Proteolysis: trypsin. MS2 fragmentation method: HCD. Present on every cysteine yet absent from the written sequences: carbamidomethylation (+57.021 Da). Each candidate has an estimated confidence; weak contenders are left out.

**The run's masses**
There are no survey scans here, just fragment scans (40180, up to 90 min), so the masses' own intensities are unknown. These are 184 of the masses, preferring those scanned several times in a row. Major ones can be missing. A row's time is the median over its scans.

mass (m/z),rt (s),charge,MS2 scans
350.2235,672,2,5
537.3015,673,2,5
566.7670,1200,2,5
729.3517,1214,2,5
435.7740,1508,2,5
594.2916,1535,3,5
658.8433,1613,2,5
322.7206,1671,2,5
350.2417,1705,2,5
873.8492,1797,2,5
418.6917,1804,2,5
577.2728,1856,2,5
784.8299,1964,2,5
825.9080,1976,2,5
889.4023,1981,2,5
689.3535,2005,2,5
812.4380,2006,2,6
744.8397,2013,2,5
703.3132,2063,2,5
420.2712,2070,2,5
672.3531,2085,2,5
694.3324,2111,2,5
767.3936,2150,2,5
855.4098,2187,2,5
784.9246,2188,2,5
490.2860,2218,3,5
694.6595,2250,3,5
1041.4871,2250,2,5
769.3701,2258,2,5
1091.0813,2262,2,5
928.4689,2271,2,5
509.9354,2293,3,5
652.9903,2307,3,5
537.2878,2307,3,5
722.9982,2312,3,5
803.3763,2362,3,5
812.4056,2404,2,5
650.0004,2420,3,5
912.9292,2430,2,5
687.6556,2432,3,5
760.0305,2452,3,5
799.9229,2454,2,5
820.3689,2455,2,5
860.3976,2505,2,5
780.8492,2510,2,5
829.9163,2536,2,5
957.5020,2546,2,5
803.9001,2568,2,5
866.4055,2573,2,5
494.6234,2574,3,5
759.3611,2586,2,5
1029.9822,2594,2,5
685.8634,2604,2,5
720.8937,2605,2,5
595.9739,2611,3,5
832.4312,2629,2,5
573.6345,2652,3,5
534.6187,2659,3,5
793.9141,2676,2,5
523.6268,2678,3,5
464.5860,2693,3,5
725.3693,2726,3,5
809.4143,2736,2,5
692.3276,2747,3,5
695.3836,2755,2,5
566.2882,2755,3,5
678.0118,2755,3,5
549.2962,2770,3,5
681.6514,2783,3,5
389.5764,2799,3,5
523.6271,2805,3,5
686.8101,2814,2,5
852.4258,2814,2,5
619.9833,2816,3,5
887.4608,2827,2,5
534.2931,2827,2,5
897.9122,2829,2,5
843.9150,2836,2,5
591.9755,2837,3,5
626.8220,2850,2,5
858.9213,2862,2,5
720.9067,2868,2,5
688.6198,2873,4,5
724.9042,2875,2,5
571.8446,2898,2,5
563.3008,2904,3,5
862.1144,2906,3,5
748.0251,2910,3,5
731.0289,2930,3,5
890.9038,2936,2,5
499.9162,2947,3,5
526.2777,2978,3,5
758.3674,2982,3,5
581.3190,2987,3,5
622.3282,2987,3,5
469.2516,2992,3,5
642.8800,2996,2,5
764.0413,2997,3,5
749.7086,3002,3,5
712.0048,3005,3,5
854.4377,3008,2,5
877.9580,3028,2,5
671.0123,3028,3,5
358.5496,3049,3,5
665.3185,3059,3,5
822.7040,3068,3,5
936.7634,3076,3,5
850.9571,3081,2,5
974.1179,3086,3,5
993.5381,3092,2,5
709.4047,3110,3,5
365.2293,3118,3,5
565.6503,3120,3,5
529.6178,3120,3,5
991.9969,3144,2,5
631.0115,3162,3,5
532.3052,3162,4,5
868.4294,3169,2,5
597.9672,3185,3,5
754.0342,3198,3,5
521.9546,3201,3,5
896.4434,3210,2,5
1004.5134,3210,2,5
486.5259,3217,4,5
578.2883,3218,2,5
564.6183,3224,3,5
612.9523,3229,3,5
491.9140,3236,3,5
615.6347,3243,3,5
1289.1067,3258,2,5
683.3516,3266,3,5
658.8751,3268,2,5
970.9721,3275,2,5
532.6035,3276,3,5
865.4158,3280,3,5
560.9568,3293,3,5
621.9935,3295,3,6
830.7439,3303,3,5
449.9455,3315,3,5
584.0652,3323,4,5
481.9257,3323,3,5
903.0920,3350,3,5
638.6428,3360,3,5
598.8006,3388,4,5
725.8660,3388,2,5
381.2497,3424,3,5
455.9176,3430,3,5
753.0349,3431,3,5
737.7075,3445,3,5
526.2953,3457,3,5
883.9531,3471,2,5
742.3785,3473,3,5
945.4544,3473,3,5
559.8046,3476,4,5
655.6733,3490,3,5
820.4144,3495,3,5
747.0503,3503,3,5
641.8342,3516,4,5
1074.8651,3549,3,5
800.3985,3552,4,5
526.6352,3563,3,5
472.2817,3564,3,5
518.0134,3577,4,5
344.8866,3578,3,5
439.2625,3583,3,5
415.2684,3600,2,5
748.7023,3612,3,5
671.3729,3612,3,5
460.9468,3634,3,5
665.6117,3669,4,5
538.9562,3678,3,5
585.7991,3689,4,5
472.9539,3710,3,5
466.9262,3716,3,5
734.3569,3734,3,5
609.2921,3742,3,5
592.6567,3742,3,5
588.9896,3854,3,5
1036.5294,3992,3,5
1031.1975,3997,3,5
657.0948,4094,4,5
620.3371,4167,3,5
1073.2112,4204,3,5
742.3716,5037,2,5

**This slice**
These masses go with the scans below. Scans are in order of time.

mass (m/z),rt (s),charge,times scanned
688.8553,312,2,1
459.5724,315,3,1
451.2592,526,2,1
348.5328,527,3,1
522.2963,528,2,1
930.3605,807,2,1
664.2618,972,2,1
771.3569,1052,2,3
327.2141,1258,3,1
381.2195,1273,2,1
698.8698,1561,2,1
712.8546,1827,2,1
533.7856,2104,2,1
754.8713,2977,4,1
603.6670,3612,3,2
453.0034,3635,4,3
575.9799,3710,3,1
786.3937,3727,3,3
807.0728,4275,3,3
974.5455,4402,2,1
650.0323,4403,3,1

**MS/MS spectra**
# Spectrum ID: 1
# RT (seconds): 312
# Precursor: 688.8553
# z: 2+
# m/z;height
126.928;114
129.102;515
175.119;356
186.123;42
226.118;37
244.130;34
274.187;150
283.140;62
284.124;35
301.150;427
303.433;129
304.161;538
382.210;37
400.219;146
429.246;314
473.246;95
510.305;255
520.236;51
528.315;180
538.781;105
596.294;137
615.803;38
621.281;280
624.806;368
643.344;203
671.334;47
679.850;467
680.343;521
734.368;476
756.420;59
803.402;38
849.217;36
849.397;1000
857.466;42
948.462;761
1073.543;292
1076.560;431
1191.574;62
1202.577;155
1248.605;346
Candidate sequences: {"KGDKVDLTSEER": "99%"}
Peak annotations: y1+ at 175.119; b2+ at 186.123; internal-DK at 244.130; b3-H2O+ at 283.140; b3-NH3+ at 284.124; b3+ at 301.150; y2+ at 304.161; internal-GDKV at 400.219; b4+ at 429.246; b5-H2O+ at 510.305; y4+ at 520.236; b5+ at 528.315; y9++ at 538.781; y10++ at 596.294; y11-H2O++ at 615.803; y5+ at 621.281; y11++ at 624.806; b6+ at 643.344; precursor-H2O++ at 679.850; precursor-NH3++ at 680.343; y6+ at 734.368; b7+ at 756.420; y7+ at 849.397; b8+ at 857.466; y8+ at 948.462; b10+ at 1073.543; y9+ at 1076.560; y10+ at 1191.574; b11+ at 1202.577; y11+ at 1248.605

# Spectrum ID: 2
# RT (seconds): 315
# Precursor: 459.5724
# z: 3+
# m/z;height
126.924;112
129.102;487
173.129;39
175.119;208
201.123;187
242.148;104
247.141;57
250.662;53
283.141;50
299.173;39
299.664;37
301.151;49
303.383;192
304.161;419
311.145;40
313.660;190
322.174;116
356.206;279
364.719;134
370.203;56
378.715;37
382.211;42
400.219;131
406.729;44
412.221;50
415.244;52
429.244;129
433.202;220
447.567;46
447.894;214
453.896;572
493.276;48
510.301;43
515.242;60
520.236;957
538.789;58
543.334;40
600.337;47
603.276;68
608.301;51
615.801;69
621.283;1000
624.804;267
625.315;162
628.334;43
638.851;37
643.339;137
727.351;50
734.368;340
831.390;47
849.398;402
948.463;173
The same neutral mass as scan 1, at another charge and at about the same time. Shared peaks include scan 1's y1+, y2+, y4+, y5+, y6+, y7+, y8+ and y11++.
Candidate sequences: {"KGDKVDLTSEER": "99%"}
Peak annotations: y1+ at 175.119; b3-H2O+ at 283.141; b3+ at 301.151; y2+ at 304.161; y5++ at 311.145; b6-NH3++ at 313.660; b6++ at 322.174; b7-NH3++ at 370.203; b7++ at 378.715; internal-GDKV at 400.219; b4-NH3+ at 412.221; b4+ at 429.244; y3+ at 433.202; precursor-NH3+++ at 453.896; b5-H2O+ at 510.301; y4+ at 520.236; y5-H2O+ at 603.276; y11-H2O++ at 615.801; y5+ at 621.283; y11++ at 624.804; b6+ at 643.339; y6+ at 734.368; y7-H2O+ at 831.390; y7+ at 849.398; y8+ at 948.463

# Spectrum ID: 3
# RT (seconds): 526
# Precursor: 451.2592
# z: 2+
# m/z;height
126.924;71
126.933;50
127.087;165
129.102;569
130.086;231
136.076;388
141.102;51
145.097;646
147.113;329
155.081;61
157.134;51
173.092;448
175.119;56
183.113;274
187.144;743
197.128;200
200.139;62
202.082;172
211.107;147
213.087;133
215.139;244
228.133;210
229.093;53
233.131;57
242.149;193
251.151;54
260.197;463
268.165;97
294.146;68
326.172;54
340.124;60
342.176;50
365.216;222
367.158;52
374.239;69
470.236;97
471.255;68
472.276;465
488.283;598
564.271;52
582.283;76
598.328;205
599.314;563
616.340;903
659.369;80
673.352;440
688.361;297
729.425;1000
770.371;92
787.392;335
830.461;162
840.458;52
Candidate sequences: {"ATLQNNLK": "99%"}
Peak annotations: y1-H2O+ at 129.102; y1-NH3+ at 130.086; a2+ at 145.097; y1+ at 147.113; b2-H2O+ at 155.081; b2+ at 173.092; internal-TL-CO at 187.144; internal-TL-H2O at 197.128; internal-NL-CO at 200.139; internal-TL at 215.139; internal-NL at 228.133; internal-NN at 229.093; internal-LQ at 242.149; y2+ at 260.197; b3-H2O+ at 268.165; internal-NNL at 342.176; y6++ at 365.216; y3+ at 374.239; internal-LQNN at 470.236; y4-NH3+ at 471.255; y4+ at 488.283; y5-NH3+ at 599.314; y5+ at 616.340; y6+ at 729.425

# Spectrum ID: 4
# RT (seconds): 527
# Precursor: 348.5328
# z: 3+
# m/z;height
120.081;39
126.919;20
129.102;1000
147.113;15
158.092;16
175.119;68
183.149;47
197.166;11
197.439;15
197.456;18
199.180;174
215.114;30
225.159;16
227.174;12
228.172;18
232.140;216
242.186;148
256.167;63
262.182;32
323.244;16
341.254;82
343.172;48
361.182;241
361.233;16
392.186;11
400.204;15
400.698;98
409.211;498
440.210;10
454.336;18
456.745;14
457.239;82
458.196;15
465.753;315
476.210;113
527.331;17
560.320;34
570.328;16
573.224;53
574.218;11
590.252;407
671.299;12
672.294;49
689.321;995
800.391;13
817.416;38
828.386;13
Candidate sequences: {"LLKVNDEGR": "99%"}
Peak annotations: y1-NH3+ at 158.092; y1+ at 175.119; a2+ at 199.180; y2-NH3+ at 215.114; b2+ at 227.174; internal-KV at 228.172; y2+ at 232.140; internal-LK at 242.186; internal-LKV at 341.254; y3-H2O+ at 343.172; y3+ at 361.182; y7-H2O++ at 400.204; y7-NH3++ at 400.698; y7++ at 409.211; b4+ at 454.336; y8-H2O++ at 456.745; y8-NH3++ at 457.239; y4-H2O+ at 458.196; y8++ at 465.753; y4+ at 476.210; y5-NH3+ at 573.224; y5+ at 590.252; y6-NH3+ at 672.294; y6+ at 689.321; y7-NH3+ at 800.391; y7+ at 817.416

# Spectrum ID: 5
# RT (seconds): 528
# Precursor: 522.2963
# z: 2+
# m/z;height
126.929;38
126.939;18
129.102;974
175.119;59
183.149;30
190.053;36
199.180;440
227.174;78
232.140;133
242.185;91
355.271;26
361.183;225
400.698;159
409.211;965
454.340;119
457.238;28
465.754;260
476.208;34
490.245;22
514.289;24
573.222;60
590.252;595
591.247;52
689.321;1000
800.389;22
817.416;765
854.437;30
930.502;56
Same neutral mass as scan 4, at another charge and at about the same time. Recurring here: scan 4's y2+, y3+, y4+, y5+, y6+, y7+, y7++ and y8++.
Candidate sequences: {"LLKVNDEGR": "99%"}
Peak annotations: y1+ at 175.119; a2+ at 199.180; b2+ at 227.174; y2+ at 232.140; internal-LK at 242.185; b3+ at 355.271; y3+ at 361.183; y7-NH3++ at 400.698; y7++ at 409.211; b4+ at 454.340; y8-NH3++ at 457.238; y8++ at 465.754; y4+ at 476.208; y5-NH3+ at 573.222; y5+ at 590.252; y6+ at 689.321; y7-NH3+ at 800.389; y7+ at 817.416; y8+ at 930.502

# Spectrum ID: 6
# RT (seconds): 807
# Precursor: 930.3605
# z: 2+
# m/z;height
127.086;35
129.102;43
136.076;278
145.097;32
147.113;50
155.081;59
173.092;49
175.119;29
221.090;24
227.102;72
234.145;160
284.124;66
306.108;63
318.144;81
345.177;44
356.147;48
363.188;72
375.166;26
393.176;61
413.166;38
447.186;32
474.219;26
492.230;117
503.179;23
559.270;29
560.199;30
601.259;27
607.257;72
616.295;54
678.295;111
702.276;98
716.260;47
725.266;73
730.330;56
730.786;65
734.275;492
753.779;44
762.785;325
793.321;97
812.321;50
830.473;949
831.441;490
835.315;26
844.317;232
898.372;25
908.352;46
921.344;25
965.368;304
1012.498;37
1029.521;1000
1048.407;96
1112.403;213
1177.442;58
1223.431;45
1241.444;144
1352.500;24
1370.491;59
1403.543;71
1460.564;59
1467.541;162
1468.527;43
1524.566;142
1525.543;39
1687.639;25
Candidate sequences: {"ATYGPEEM[Oxidation]GDDADEESK": "99%"}
Peak annotations: y1-H2O+ at 129.102; imm Y at 136.076; a2+ at 145.097; y1+ at 147.113; b2-H2O+ at 155.081; b2+ at 173.092; internal-YG at 221.090; internal-PE at 227.102; y2+ at 234.145; internal-GPE at 284.124; b3-H2O+ at 318.144; y3-H2O+ at 345.177; internal-PEE at 356.147; y3+ at 363.188; b4-H2O+ at 375.166; b4+ at 393.176; internal-GPEE at 413.166; internal-YGPE at 447.186; y4-H2O+ at 474.219; y4+ at 492.230; internal-PEEM[Oxidation] at 503.179; internal-PEEM[Oxidation]G at 560.199; b6-H2O+ at 601.259; y5+ at 607.257; y6+ at 678.295; y13-CH4SO++ at 702.276; y13-H2O++ at 725.266; y14-CH4SO++ at 730.786; y13++ at 734.275; y14-H2O++ at 753.779; y14++ at 762.785; y7+ at 793.321; y15-CH4SO++ at 812.321; y15-H2O++ at 835.315; y15++ at 844.317; y8+ at 908.352; y9+ at 965.368; y10-CH4SO+ at 1048.407; y10+ at 1112.403; y11-CH4SO+ at 1177.442; y11-H2O+ at 1223.431; y11+ at 1241.444; y12+ at 1370.491; y13-CH4SO+ at 1403.543; y14-CH4SO+ at 1460.564; y13+ at 1467.541; y14+ at 1524.566; y15+ at 1687.639

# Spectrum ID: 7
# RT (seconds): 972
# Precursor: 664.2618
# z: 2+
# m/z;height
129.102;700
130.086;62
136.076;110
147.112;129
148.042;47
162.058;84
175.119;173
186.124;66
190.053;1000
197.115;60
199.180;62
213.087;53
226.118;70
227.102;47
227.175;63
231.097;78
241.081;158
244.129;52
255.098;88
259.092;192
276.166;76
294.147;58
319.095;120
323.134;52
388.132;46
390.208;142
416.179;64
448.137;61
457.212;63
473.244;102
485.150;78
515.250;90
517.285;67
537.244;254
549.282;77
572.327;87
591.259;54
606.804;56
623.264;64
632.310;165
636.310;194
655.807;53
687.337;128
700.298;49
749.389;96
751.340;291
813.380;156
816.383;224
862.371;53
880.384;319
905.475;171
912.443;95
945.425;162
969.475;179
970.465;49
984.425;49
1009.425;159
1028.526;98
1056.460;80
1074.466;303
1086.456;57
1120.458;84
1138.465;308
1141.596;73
Candidate sequences: {"[Acetyl]-M[Oxidation]EEEDVM[Oxidation]NTR": "99%"}
Peak annotations: a1+ at 162.058; y1+ at 175.119; b1+ at 190.053; b2-CH4SO+ at 255.098; y2+ at 276.166; b2+ at 319.095; internal-EEE at 388.132; y3+ at 390.208; b3+ at 448.137; y4-CH4SO+ at 473.244; y4+ at 537.244; y5+ at 636.310; y6-CH4SO+ at 687.337; y6+ at 751.340; y7-CH4SO+ at 816.383; y7-H2O+ at 862.371; y7+ at 880.384; y8-CH4SO+ at 945.425; y8+ at 1009.425; y9-CH4SO+ at 1074.466; y9-H2O+ at 1120.458; y9+ at 1138.465
Further peaks fit a co-eluting peptide: DDKGVIQDYM[Oxidation]K, charge 2, m/z 664.31; its peaks: y1+ at 147.112; y2+ at 294.147; b4+ at 416.179; y3+ at 457.212; y5+ at 700.298; y6+ at 813.380; y7+ at 912.443; y8+ at 969.475

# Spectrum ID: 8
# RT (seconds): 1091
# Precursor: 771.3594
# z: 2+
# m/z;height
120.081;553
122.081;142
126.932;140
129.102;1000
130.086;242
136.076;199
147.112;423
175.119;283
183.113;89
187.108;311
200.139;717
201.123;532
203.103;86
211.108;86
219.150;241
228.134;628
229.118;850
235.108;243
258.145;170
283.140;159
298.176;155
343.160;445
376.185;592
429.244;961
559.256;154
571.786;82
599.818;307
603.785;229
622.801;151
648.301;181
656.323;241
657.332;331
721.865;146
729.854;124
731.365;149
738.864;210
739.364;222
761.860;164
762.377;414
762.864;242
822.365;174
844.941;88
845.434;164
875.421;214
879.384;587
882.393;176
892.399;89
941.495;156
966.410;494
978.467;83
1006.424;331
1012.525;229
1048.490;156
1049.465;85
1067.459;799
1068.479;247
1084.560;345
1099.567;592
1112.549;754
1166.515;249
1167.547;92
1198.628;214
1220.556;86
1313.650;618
Candidate sequences: {"VEFVTSGSSNNDTGK": "99%"}
Peak annotations: imm F at 120.081; y1-H2O+ at 129.102; y1-NH3+ at 130.086; y1+ at 147.112; y2-NH3+ at 187.108; a2+ at 201.123; b2-H2O+ at 211.108; b2+ at 229.118; b3+ at 376.185; y6+ at 648.301; y8+ at 822.365; y9+ at 879.384; y10+ at 966.410; y11+ at 1067.459; y12+ at 1166.515

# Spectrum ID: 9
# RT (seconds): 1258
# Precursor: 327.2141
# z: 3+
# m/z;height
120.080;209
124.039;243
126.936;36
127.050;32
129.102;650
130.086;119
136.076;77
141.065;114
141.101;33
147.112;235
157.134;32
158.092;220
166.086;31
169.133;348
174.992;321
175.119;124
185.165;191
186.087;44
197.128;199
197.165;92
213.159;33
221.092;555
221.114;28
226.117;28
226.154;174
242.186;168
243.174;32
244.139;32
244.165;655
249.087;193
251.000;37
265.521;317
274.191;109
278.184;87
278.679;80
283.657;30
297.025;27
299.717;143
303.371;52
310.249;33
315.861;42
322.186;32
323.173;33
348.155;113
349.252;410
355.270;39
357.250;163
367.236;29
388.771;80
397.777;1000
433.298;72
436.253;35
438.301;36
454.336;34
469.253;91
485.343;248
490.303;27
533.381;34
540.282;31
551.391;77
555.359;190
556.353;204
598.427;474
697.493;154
Candidate sequences: {"NAPVLKLPK": "99%"}
Peak annotations: y1-H2O+ at 129.102; y1-NH3+ at 130.086; y1+ at 147.112; a2+ at 158.092; internal-PV-CO at 169.133; internal-VL-CO at 185.165; b2+ at 186.087; internal-PV at 197.128; internal-VL at 213.159; y2-H2O+ at 226.154; internal-LK at 242.186; y4++ at 243.174; y2+ at 244.165; y7+++ at 265.521; y5++ at 299.717; y6++ at 349.252; internal-LKL at 355.270; y3+ at 357.250; y7++ at 397.777; y8++ at 433.298; internal-VLKL at 454.336; y4+ at 485.343; internal-PVLKL at 551.391; y5+ at 598.427; y6+ at 697.493

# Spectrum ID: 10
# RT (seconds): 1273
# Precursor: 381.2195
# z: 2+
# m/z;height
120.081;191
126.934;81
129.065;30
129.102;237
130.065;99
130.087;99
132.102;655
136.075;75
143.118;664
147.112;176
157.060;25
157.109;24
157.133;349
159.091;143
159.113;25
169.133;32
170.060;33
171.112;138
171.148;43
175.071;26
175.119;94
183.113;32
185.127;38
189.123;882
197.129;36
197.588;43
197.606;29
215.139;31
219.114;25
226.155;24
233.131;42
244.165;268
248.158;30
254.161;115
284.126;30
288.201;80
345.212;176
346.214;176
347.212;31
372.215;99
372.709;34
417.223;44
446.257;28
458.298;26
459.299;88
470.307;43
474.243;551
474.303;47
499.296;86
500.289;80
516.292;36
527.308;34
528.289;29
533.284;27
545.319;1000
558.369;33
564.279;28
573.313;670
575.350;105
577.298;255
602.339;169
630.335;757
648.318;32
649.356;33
Candidate sequences: {"RPYGVGL": "90%"}
Peak annotations: y1+ at 132.102; imm Y at 136.075; y2-H2O+ at 171.112; y2+ at 189.123; b2+ at 254.161; y4+ at 345.212; precursor-H2O++ at 372.215; precursor-NH3++ at 372.709; b3+ at 417.223; b4+ at 474.243; a5+ at 545.319; b5+ at 573.313; a6+ at 602.339; b6+ at 630.335

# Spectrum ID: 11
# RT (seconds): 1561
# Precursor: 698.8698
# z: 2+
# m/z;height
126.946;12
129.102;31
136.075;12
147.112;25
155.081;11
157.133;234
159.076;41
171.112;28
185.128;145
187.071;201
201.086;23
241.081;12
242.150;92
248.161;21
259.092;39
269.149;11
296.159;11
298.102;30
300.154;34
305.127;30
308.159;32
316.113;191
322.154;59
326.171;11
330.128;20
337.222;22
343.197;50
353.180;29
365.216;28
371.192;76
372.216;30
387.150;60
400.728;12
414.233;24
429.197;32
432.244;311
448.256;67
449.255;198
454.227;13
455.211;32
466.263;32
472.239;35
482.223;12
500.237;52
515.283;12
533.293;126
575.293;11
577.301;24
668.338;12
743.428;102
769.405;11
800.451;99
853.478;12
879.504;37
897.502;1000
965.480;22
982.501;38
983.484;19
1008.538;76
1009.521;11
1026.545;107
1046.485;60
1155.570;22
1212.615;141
Candidate sequences: none found

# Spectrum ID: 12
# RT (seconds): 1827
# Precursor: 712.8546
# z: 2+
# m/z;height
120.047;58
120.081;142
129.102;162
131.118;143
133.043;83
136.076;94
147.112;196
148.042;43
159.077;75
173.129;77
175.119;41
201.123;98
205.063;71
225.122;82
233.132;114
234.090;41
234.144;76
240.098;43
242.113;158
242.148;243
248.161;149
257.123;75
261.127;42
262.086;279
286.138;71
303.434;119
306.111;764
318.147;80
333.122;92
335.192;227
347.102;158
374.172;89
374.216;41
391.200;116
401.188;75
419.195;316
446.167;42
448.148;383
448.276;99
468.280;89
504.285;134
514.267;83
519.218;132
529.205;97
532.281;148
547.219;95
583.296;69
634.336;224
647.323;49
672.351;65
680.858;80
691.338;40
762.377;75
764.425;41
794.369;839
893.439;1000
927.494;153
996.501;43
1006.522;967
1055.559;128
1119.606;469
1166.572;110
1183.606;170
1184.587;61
Candidate sequences: {"TGM[Oxidation]ILVCGEITSK": "90%"}
Peak annotations: y1-H2O+ at 129.102; imm C(cam) at 133.043; y1+ at 147.112; b2+ at 159.077; internal-GM[Oxidation] at 205.063; internal-M[Oxidation]I-CO at 233.132; y2+ at 234.144; b3-CH4SO+ at 242.113; internal-M[Oxidation]I at 261.127; b3+ at 306.111; internal-GM[Oxidation]I at 318.147; y3+ at 335.192; internal-CGE at 347.102; a4+ at 391.200; b4-H2O+ at 401.188; b4+ at 419.195; internal-VCGE at 446.167; y4+ at 448.276; b5-CH4SO+ at 468.280; a5+ at 504.285; b5-H2O+ at 514.267; b5+ at 532.281; y6+ at 634.336; precursor-CH4SO++ at 680.858; y7+ at 794.369; y8+ at 893.439; y9+ at 1006.522; y10+ at 1119.606

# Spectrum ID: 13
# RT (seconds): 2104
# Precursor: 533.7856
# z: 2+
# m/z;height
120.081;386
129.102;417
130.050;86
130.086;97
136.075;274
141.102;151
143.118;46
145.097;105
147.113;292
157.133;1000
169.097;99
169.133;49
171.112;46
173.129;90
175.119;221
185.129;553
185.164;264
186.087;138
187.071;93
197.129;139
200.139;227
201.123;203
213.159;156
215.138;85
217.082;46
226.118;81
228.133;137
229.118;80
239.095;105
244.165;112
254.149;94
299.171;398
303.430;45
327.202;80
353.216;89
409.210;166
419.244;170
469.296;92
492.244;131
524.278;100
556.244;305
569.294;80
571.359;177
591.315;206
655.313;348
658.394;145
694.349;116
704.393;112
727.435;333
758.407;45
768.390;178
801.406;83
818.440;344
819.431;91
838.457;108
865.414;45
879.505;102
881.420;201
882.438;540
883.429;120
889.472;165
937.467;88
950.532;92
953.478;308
Candidate sequences: {"LANLVM[Oxidation]FDK": "99%"}
Peak annotations: imm F at 120.081; y1-H2O+ at 129.102; y1-NH3+ at 130.086; y1+ at 147.113; a2+ at 157.133; b2+ at 185.129; internal-LV-CO at 185.164; internal-AN at 186.087; internal-NL-CO at 200.139; internal-LV at 213.159; internal-NL at 228.133; b3+ at 299.171; internal-NLV at 327.202; y3+ at 409.210; y4-CH4SO+ at 492.244; y4+ at 556.244; y5-CH4SO+ at 591.315; y5+ at 655.313; y6+ at 768.390; y7-CH4SO+ at 818.440; y7-NH3+ at 865.414; y7+ at 882.438; y8-CH4SO+ at 889.472; y8+ at 953.478

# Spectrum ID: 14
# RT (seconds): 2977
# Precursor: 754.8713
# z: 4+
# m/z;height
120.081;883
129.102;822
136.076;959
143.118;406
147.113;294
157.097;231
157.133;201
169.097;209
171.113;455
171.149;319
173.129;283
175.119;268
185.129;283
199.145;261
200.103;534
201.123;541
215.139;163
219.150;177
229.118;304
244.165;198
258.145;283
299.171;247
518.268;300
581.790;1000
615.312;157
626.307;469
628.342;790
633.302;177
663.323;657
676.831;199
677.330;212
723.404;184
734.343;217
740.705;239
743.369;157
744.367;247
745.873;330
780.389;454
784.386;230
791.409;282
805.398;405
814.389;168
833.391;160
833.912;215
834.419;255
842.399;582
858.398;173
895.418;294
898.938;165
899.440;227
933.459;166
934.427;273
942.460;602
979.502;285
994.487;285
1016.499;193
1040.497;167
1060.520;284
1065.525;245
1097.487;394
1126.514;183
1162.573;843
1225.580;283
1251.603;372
Candidate sequences: {"VASDKNPGNTFSLGSTNVKYEATDAASNR at M+2": "90%"}
Peak annotations: imm F at 120.081; imm Y at 136.076; a2+ at 143.118; b2+ at 171.113; y1+ at 175.119; b3+ at 258.145; y5+ at 518.268; b6+ at 615.312; y6+ at 633.302; y7+ at 734.343; y16-H2O++ at 833.391; y16++ at 842.399; y17++ at 898.938; y17++ M+1 at 899.440; y18-H2O++ at 933.459; y9+ at 934.427; y18++ at 942.460; y10+ at 1097.487; y11+ at 1225.580

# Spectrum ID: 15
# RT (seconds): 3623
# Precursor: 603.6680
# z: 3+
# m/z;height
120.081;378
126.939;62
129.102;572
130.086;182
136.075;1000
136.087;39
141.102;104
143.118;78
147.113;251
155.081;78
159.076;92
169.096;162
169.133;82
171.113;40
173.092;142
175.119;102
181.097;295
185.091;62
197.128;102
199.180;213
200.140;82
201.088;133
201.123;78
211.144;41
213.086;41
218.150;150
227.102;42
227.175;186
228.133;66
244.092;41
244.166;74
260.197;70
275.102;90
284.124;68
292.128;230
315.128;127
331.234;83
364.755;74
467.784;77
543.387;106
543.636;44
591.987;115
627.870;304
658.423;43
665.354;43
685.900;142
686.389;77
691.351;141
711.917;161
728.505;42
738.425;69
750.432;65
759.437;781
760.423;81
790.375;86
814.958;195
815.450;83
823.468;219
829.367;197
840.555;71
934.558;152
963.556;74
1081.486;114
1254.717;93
Candidate sequences: {"YQFLREEDGKLVLAK": "99%"}
Peak annotations: imm F at 120.081; y1-H2O+ at 129.102; y1-NH3+ at 130.086; imm Y at 136.075; y1+ at 147.113; y2-H2O+ at 200.140; y2-NH3+ at 201.123; y2+ at 218.150; b2-NH3+ at 275.102; b2+ at 292.128; y3+ at 331.234; y7++ at 364.755; y5+ at 543.387; y12++ at 685.900; b5-NH3+ at 691.351; y7+ at 728.505; y13-H2O++ at 750.432; y13++ at 759.437; y14-NH3++ at 814.958; y14++ at 823.468; b8+ at 1081.486

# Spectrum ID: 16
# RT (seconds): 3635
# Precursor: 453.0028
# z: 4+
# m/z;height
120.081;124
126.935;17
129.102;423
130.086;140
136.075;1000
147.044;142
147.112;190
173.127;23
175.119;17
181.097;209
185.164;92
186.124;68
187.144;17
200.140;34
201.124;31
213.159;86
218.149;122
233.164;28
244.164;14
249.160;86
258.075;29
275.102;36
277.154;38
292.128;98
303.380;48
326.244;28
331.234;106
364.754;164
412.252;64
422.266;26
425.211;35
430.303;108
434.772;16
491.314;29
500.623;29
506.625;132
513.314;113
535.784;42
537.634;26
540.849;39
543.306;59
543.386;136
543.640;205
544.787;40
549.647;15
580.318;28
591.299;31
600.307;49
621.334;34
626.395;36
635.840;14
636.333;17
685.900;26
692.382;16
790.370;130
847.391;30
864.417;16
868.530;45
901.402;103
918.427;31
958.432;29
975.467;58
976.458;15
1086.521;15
Same neutral mass as scan 15, in a different charge state and at about the same time. Shared peaks include scan 15's b2+, y1+, y2+, y3+, y5+, y7++ and y12++.
Candidate sequences: {"YQFLREEDGKLVLAK": "99%"}
Peak annotations: imm F at 120.081; y1-H2O+ at 129.102; y1-NH3+ at 130.086; imm Y at 136.075; y1+ at 147.112; internal-LV-CO at 185.164; internal-GK at 186.124; y2-H2O+ at 200.140; y2-NH3+ at 201.124; internal-LV at 213.159; y2+ at 218.149; b2-NH3+ at 275.102; b2+ at 292.128; internal-LVL at 326.244; y3+ at 331.234; y7++ at 364.754; y8++ at 422.266; y4+ at 430.303; y13+++ at 506.625; y5+ at 543.386; y12++ at 685.900

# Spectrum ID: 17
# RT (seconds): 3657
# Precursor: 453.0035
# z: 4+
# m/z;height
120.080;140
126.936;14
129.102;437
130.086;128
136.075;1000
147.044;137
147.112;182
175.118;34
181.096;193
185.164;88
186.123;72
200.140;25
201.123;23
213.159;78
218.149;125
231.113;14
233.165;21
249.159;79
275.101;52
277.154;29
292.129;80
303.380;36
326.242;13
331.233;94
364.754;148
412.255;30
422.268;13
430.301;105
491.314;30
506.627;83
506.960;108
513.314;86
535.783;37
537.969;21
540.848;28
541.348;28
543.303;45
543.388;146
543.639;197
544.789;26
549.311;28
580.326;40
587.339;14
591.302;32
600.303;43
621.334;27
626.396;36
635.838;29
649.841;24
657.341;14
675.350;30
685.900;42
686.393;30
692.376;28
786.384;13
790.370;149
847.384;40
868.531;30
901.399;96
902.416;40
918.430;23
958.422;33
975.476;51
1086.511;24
The same neutral mass as scan 15, in a different charge state. Shared peaks include scan 15's b2+, y1+, y2+, y3+, y5+, y7++ and y12++.
Candidate sequences: {"YQFLREEDGKLVLAK": "99%"}
Peak annotations: imm F at 120.080; y1-H2O+ at 129.102; y1-NH3+ at 130.086; imm Y at 136.075; y1+ at 147.112; internal-LV-CO at 185.164; internal-GK at 186.123; y2-H2O+ at 200.140; y2-NH3+ at 201.123; internal-LV at 213.159; y2+ at 218.149; b2-NH3+ at 275.101; b2+ at 292.129; internal-LVL at 326.242; y3+ at 331.233; y7++ at 364.754; y8++ at 422.268; y4+ at 430.301; y13+++ at 506.627; y13+++ M+1 at 506.960; y5+ at 543.388; y14+++ at 549.311; y12++ at 685.900

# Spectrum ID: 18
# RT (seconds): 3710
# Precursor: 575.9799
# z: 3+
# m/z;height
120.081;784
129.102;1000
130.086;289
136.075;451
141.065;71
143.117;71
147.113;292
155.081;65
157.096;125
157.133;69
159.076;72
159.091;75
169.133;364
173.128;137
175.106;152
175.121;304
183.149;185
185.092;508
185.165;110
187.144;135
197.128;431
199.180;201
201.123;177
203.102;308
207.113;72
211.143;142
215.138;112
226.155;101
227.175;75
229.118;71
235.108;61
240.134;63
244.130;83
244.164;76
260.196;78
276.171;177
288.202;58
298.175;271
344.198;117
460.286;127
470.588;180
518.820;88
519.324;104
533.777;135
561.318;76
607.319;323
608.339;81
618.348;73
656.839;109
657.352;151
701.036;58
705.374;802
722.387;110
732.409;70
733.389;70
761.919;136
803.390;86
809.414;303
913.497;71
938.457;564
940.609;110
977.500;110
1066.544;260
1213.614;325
Candidate sequences: {"TTLPVFKESDFSVVR at M+1": "99%"}
Peak annotations: imm F at 120.081; internal-PV-CO at 169.133; a2+ at 175.106; y1+ at 175.121; internal-LP-CO at 183.149; b2-H2O+ at 185.092; internal-TL-CO at 187.144; internal-PV at 197.128; b2+ at 203.102; internal-FS-CO at 207.113; internal-LP at 211.143; internal-TL at 215.138; internal-FS at 235.108; internal-FK at 276.171; b3-H2O+ at 298.175; internal-PVF at 344.198; y4+ at 460.286; y12+++ at 470.588; y9++ at 533.777; y10++ at 607.319; y11++ at 656.839; y12++ at 705.374; y6+ at 722.387; y13++ at 761.919; y7+ at 809.414; y8+ at 938.457; y9+ at 1066.544; y10+ at 1213.614

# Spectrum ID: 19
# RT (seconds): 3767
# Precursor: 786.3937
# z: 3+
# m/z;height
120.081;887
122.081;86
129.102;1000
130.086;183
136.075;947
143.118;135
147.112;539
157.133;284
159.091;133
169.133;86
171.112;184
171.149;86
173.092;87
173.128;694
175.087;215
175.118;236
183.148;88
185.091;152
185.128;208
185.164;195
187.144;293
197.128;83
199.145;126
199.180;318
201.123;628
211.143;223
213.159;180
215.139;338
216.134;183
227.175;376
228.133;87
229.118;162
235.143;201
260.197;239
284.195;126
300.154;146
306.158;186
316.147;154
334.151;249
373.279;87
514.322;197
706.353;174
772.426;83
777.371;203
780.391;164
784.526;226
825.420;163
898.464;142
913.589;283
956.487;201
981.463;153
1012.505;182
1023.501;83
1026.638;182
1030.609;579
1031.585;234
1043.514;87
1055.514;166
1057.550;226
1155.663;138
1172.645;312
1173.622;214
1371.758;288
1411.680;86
Candidate sequences: no peptide assigned

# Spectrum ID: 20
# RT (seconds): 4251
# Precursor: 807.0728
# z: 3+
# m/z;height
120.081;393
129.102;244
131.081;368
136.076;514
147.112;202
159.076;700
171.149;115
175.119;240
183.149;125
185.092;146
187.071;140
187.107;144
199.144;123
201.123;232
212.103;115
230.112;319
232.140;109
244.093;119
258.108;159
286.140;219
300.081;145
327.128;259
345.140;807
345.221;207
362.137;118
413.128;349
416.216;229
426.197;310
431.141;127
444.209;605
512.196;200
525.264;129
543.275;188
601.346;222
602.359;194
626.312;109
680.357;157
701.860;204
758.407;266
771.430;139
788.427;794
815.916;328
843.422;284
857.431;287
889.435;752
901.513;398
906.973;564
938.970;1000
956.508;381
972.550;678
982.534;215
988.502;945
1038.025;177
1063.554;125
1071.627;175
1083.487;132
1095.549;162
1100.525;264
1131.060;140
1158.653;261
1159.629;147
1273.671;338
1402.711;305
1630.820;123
Candidate sequences: {"SAADVVVM[Oxidation]DLEDSVAIGEKEVAR": "99%"}
Peak annotations: a2+ at 131.081; b2+ at 159.076; internal-VV-CO at 171.149; y1+ at 175.119; internal-AD at 187.071; internal-SV at 187.107; internal-VV at 199.144; b3-H2O+ at 212.103; b3+ at 230.112; internal-AAD at 258.108; internal-ADV at 286.140; b4-H2O+ at 327.128; b4+ at 345.140; y3+ at 345.221; internal-VM[Oxidation]D at 362.137; a5+ at 416.216; b5-H2O+ at 426.197; b5+ at 444.209; b6-H2O+ at 525.264; b6+ at 543.275; y5+ at 602.359; y13++ at 701.860; y14++ at 758.407; y7+ at 788.427; y15++ at 815.916; y16-CH4SO++ at 857.431; y16++ at 889.435; y8+ at 901.513; y17-CH4SO++ at 906.973; y17++ at 938.970; y18-CH4SO++ at 956.508; y9+ at 972.550; y18++ at 988.502; y19++ at 1038.025; y20-CH4SO++ at 1063.554; y10+ at 1071.627; y20++ at 1095.549; y21++ at 1131.060; y11+ at 1158.653; y12+ at 1273.671; y13+ at 1402.711; y15+ at 1630.820

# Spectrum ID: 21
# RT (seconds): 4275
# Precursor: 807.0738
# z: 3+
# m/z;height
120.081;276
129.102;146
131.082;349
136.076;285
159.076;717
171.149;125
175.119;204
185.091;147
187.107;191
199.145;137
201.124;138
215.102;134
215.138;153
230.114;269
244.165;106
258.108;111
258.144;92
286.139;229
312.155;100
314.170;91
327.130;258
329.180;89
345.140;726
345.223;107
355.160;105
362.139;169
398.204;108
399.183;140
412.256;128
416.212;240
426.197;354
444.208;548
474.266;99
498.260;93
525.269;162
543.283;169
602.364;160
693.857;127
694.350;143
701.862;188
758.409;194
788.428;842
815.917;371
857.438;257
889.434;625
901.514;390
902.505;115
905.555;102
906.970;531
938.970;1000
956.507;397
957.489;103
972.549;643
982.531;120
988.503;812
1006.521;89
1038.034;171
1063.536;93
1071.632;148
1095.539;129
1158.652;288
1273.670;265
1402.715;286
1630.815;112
The same precursor as scan 20 and at about the same time. Recurring here: that scan's y14++, y15+, y15++, y16++, y17++, y18++, y19++ and y20++.
Candidate sequences: {"SAADVVVM[Oxidation]DLEDSVAIGEKEVAR": "99%"}
Peak annotations: a2+ at 131.082; b2+ at 159.076; internal-VV-CO at 171.149; y1+ at 175.119; internal-SV at 187.107; internal-VV at 199.145; internal-DV at 215.102; b3+ at 230.114; internal-AAD at 258.108; internal-EK at 258.144; internal-ADV at 286.139; internal-DVV at 314.170; b4-H2O+ at 327.130; b4+ at 345.140; y3+ at 345.223; internal-VM[Oxidation]D at 362.139; a5+ at 416.212; b5-H2O+ at 426.197; b5+ at 444.208; y4+ at 474.266; b6-H2O+ at 525.269; b6+ at 543.283; y5+ at 602.364; y13++ at 701.862; y14++ at 758.409; y7+ at 788.428; y15++ at 815.917; y16-CH4SO++ at 857.438; y16++ at 889.434; y8+ at 901.514; y17-CH4SO++ at 906.970; y17++ at 938.970; y18-CH4SO++ at 956.507; y9+ at 972.549; y18++ at 988.503; y19++ at 1038.034; y10+ at 1071.632; y20++ at 1095.539; y11+ at 1158.652; y12+ at 1273.670; y13+ at 1402.715; y15+ at 1630.815

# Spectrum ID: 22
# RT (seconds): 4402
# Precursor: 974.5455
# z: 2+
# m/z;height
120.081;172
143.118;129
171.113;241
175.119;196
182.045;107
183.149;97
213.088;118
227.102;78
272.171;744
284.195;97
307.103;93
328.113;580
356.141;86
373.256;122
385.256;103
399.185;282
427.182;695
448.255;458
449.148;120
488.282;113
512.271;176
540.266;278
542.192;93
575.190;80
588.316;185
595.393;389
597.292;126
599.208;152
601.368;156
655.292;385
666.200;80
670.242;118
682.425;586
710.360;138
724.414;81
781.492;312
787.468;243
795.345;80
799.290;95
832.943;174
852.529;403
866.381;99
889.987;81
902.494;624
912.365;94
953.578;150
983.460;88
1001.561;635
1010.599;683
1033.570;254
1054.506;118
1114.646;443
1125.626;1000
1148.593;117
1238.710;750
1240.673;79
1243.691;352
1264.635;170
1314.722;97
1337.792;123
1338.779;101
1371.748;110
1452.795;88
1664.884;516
Candidate sequences: {"GIIPDDVIDGTAVSPLIPR": "99%"}
Peak annotations: a2+ at 143.118; b2+ at 171.113; y1+ at 175.119; internal-PD at 213.088; y2+ at 272.171; b3+ at 284.195; internal-PDD at 328.113; y3+ at 385.256; internal-PDDV at 427.182; internal-PDDVI at 540.266; y5+ at 595.393; internal-PDDVID at 655.292; y6+ at 682.425; y7+ at 781.492; y16++ at 832.943; y8+ at 852.529; y9+ at 953.578; y10+ at 1010.599; y11+ at 1125.626; y12+ at 1238.710; y14+ at 1452.795; y16+ at 1664.884

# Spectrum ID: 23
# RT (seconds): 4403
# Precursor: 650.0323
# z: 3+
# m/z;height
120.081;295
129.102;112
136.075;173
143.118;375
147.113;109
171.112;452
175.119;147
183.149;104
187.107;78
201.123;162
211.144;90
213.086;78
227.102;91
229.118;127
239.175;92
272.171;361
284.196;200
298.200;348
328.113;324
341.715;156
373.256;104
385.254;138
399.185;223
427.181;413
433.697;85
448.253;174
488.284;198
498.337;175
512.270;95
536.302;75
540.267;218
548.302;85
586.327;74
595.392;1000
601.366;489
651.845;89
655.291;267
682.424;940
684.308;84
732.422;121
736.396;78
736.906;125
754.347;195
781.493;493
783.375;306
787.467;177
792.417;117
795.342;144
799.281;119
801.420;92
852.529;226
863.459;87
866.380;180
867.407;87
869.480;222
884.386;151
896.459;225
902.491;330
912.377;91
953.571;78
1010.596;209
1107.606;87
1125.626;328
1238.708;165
The same neutral mass as scan 22, at another charge and at about the same time. Shared peaks include scan 22's y5+, y6+, y7+, y8+, y9+, y10+, y11+ and y12+.
Candidate sequences: {"GIIPDDVIDGTAVSPLIPR": "99%"}
Peak annotations: a2+ at 143.118; b2+ at 171.112; y1+ at 175.119; internal-IP-CO at 183.149; internal-VS at 187.107; internal-ID-CO at 201.123; internal-IP at 211.144; internal-PD at 213.086; internal-ID at 229.118; y2+ at 272.171; b3+ at 284.196; y5++ at 298.200; internal-PDD at 328.113; y6++ at 341.715; y3+ at 385.254; internal-PDDV at 427.181; y4+ at 498.337; internal-PDDVI at 540.267; y5+ at 595.392; internal-PDDVID at 655.291; y6+ at 682.424; y7+ at 781.493; y8+ at 852.529; y9+ at 953.571; y10+ at 1010.596; y11-H2O+ at 1107.606; y11+ at 1125.626; y12+ at 1238.708

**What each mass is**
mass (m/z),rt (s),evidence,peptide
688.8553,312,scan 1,KGDKVDLTSEER
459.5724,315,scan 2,KGDKVDLTSEER
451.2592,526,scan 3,ATLQNNLK
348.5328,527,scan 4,LLKVNDEGR
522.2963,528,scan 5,LLKVNDEGR
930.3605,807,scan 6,ATYGPEEM[Oxidation]GDDADEESK
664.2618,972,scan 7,[Acetyl]-M[Oxidation]EEEDVM[Oxidation]NTR
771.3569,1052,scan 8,VEFVTSGSSNNDTGK
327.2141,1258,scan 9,NAPVLKLPK
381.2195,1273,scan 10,RPYGVGL
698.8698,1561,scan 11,no label
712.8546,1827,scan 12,TGM[Oxidation]ILVCGEITSK
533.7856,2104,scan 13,LANLVM[Oxidation]FDK
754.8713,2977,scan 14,VASDKNPGNTFSLGSTNVKYEATDAASNR at M+2
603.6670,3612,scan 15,YQFLREEDGKLVLAK
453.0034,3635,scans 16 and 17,YQFLREEDGKLVLAK
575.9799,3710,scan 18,TTLPVFKESDFSVVR at M+1
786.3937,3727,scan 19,no label
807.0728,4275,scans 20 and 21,SAADVVVM[Oxidation]DLEDSVAIGEKEVAR
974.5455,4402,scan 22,GIIPDDVIDGTAVSPLIPR
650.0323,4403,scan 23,GIIPDDVIDGTAVSPLIPR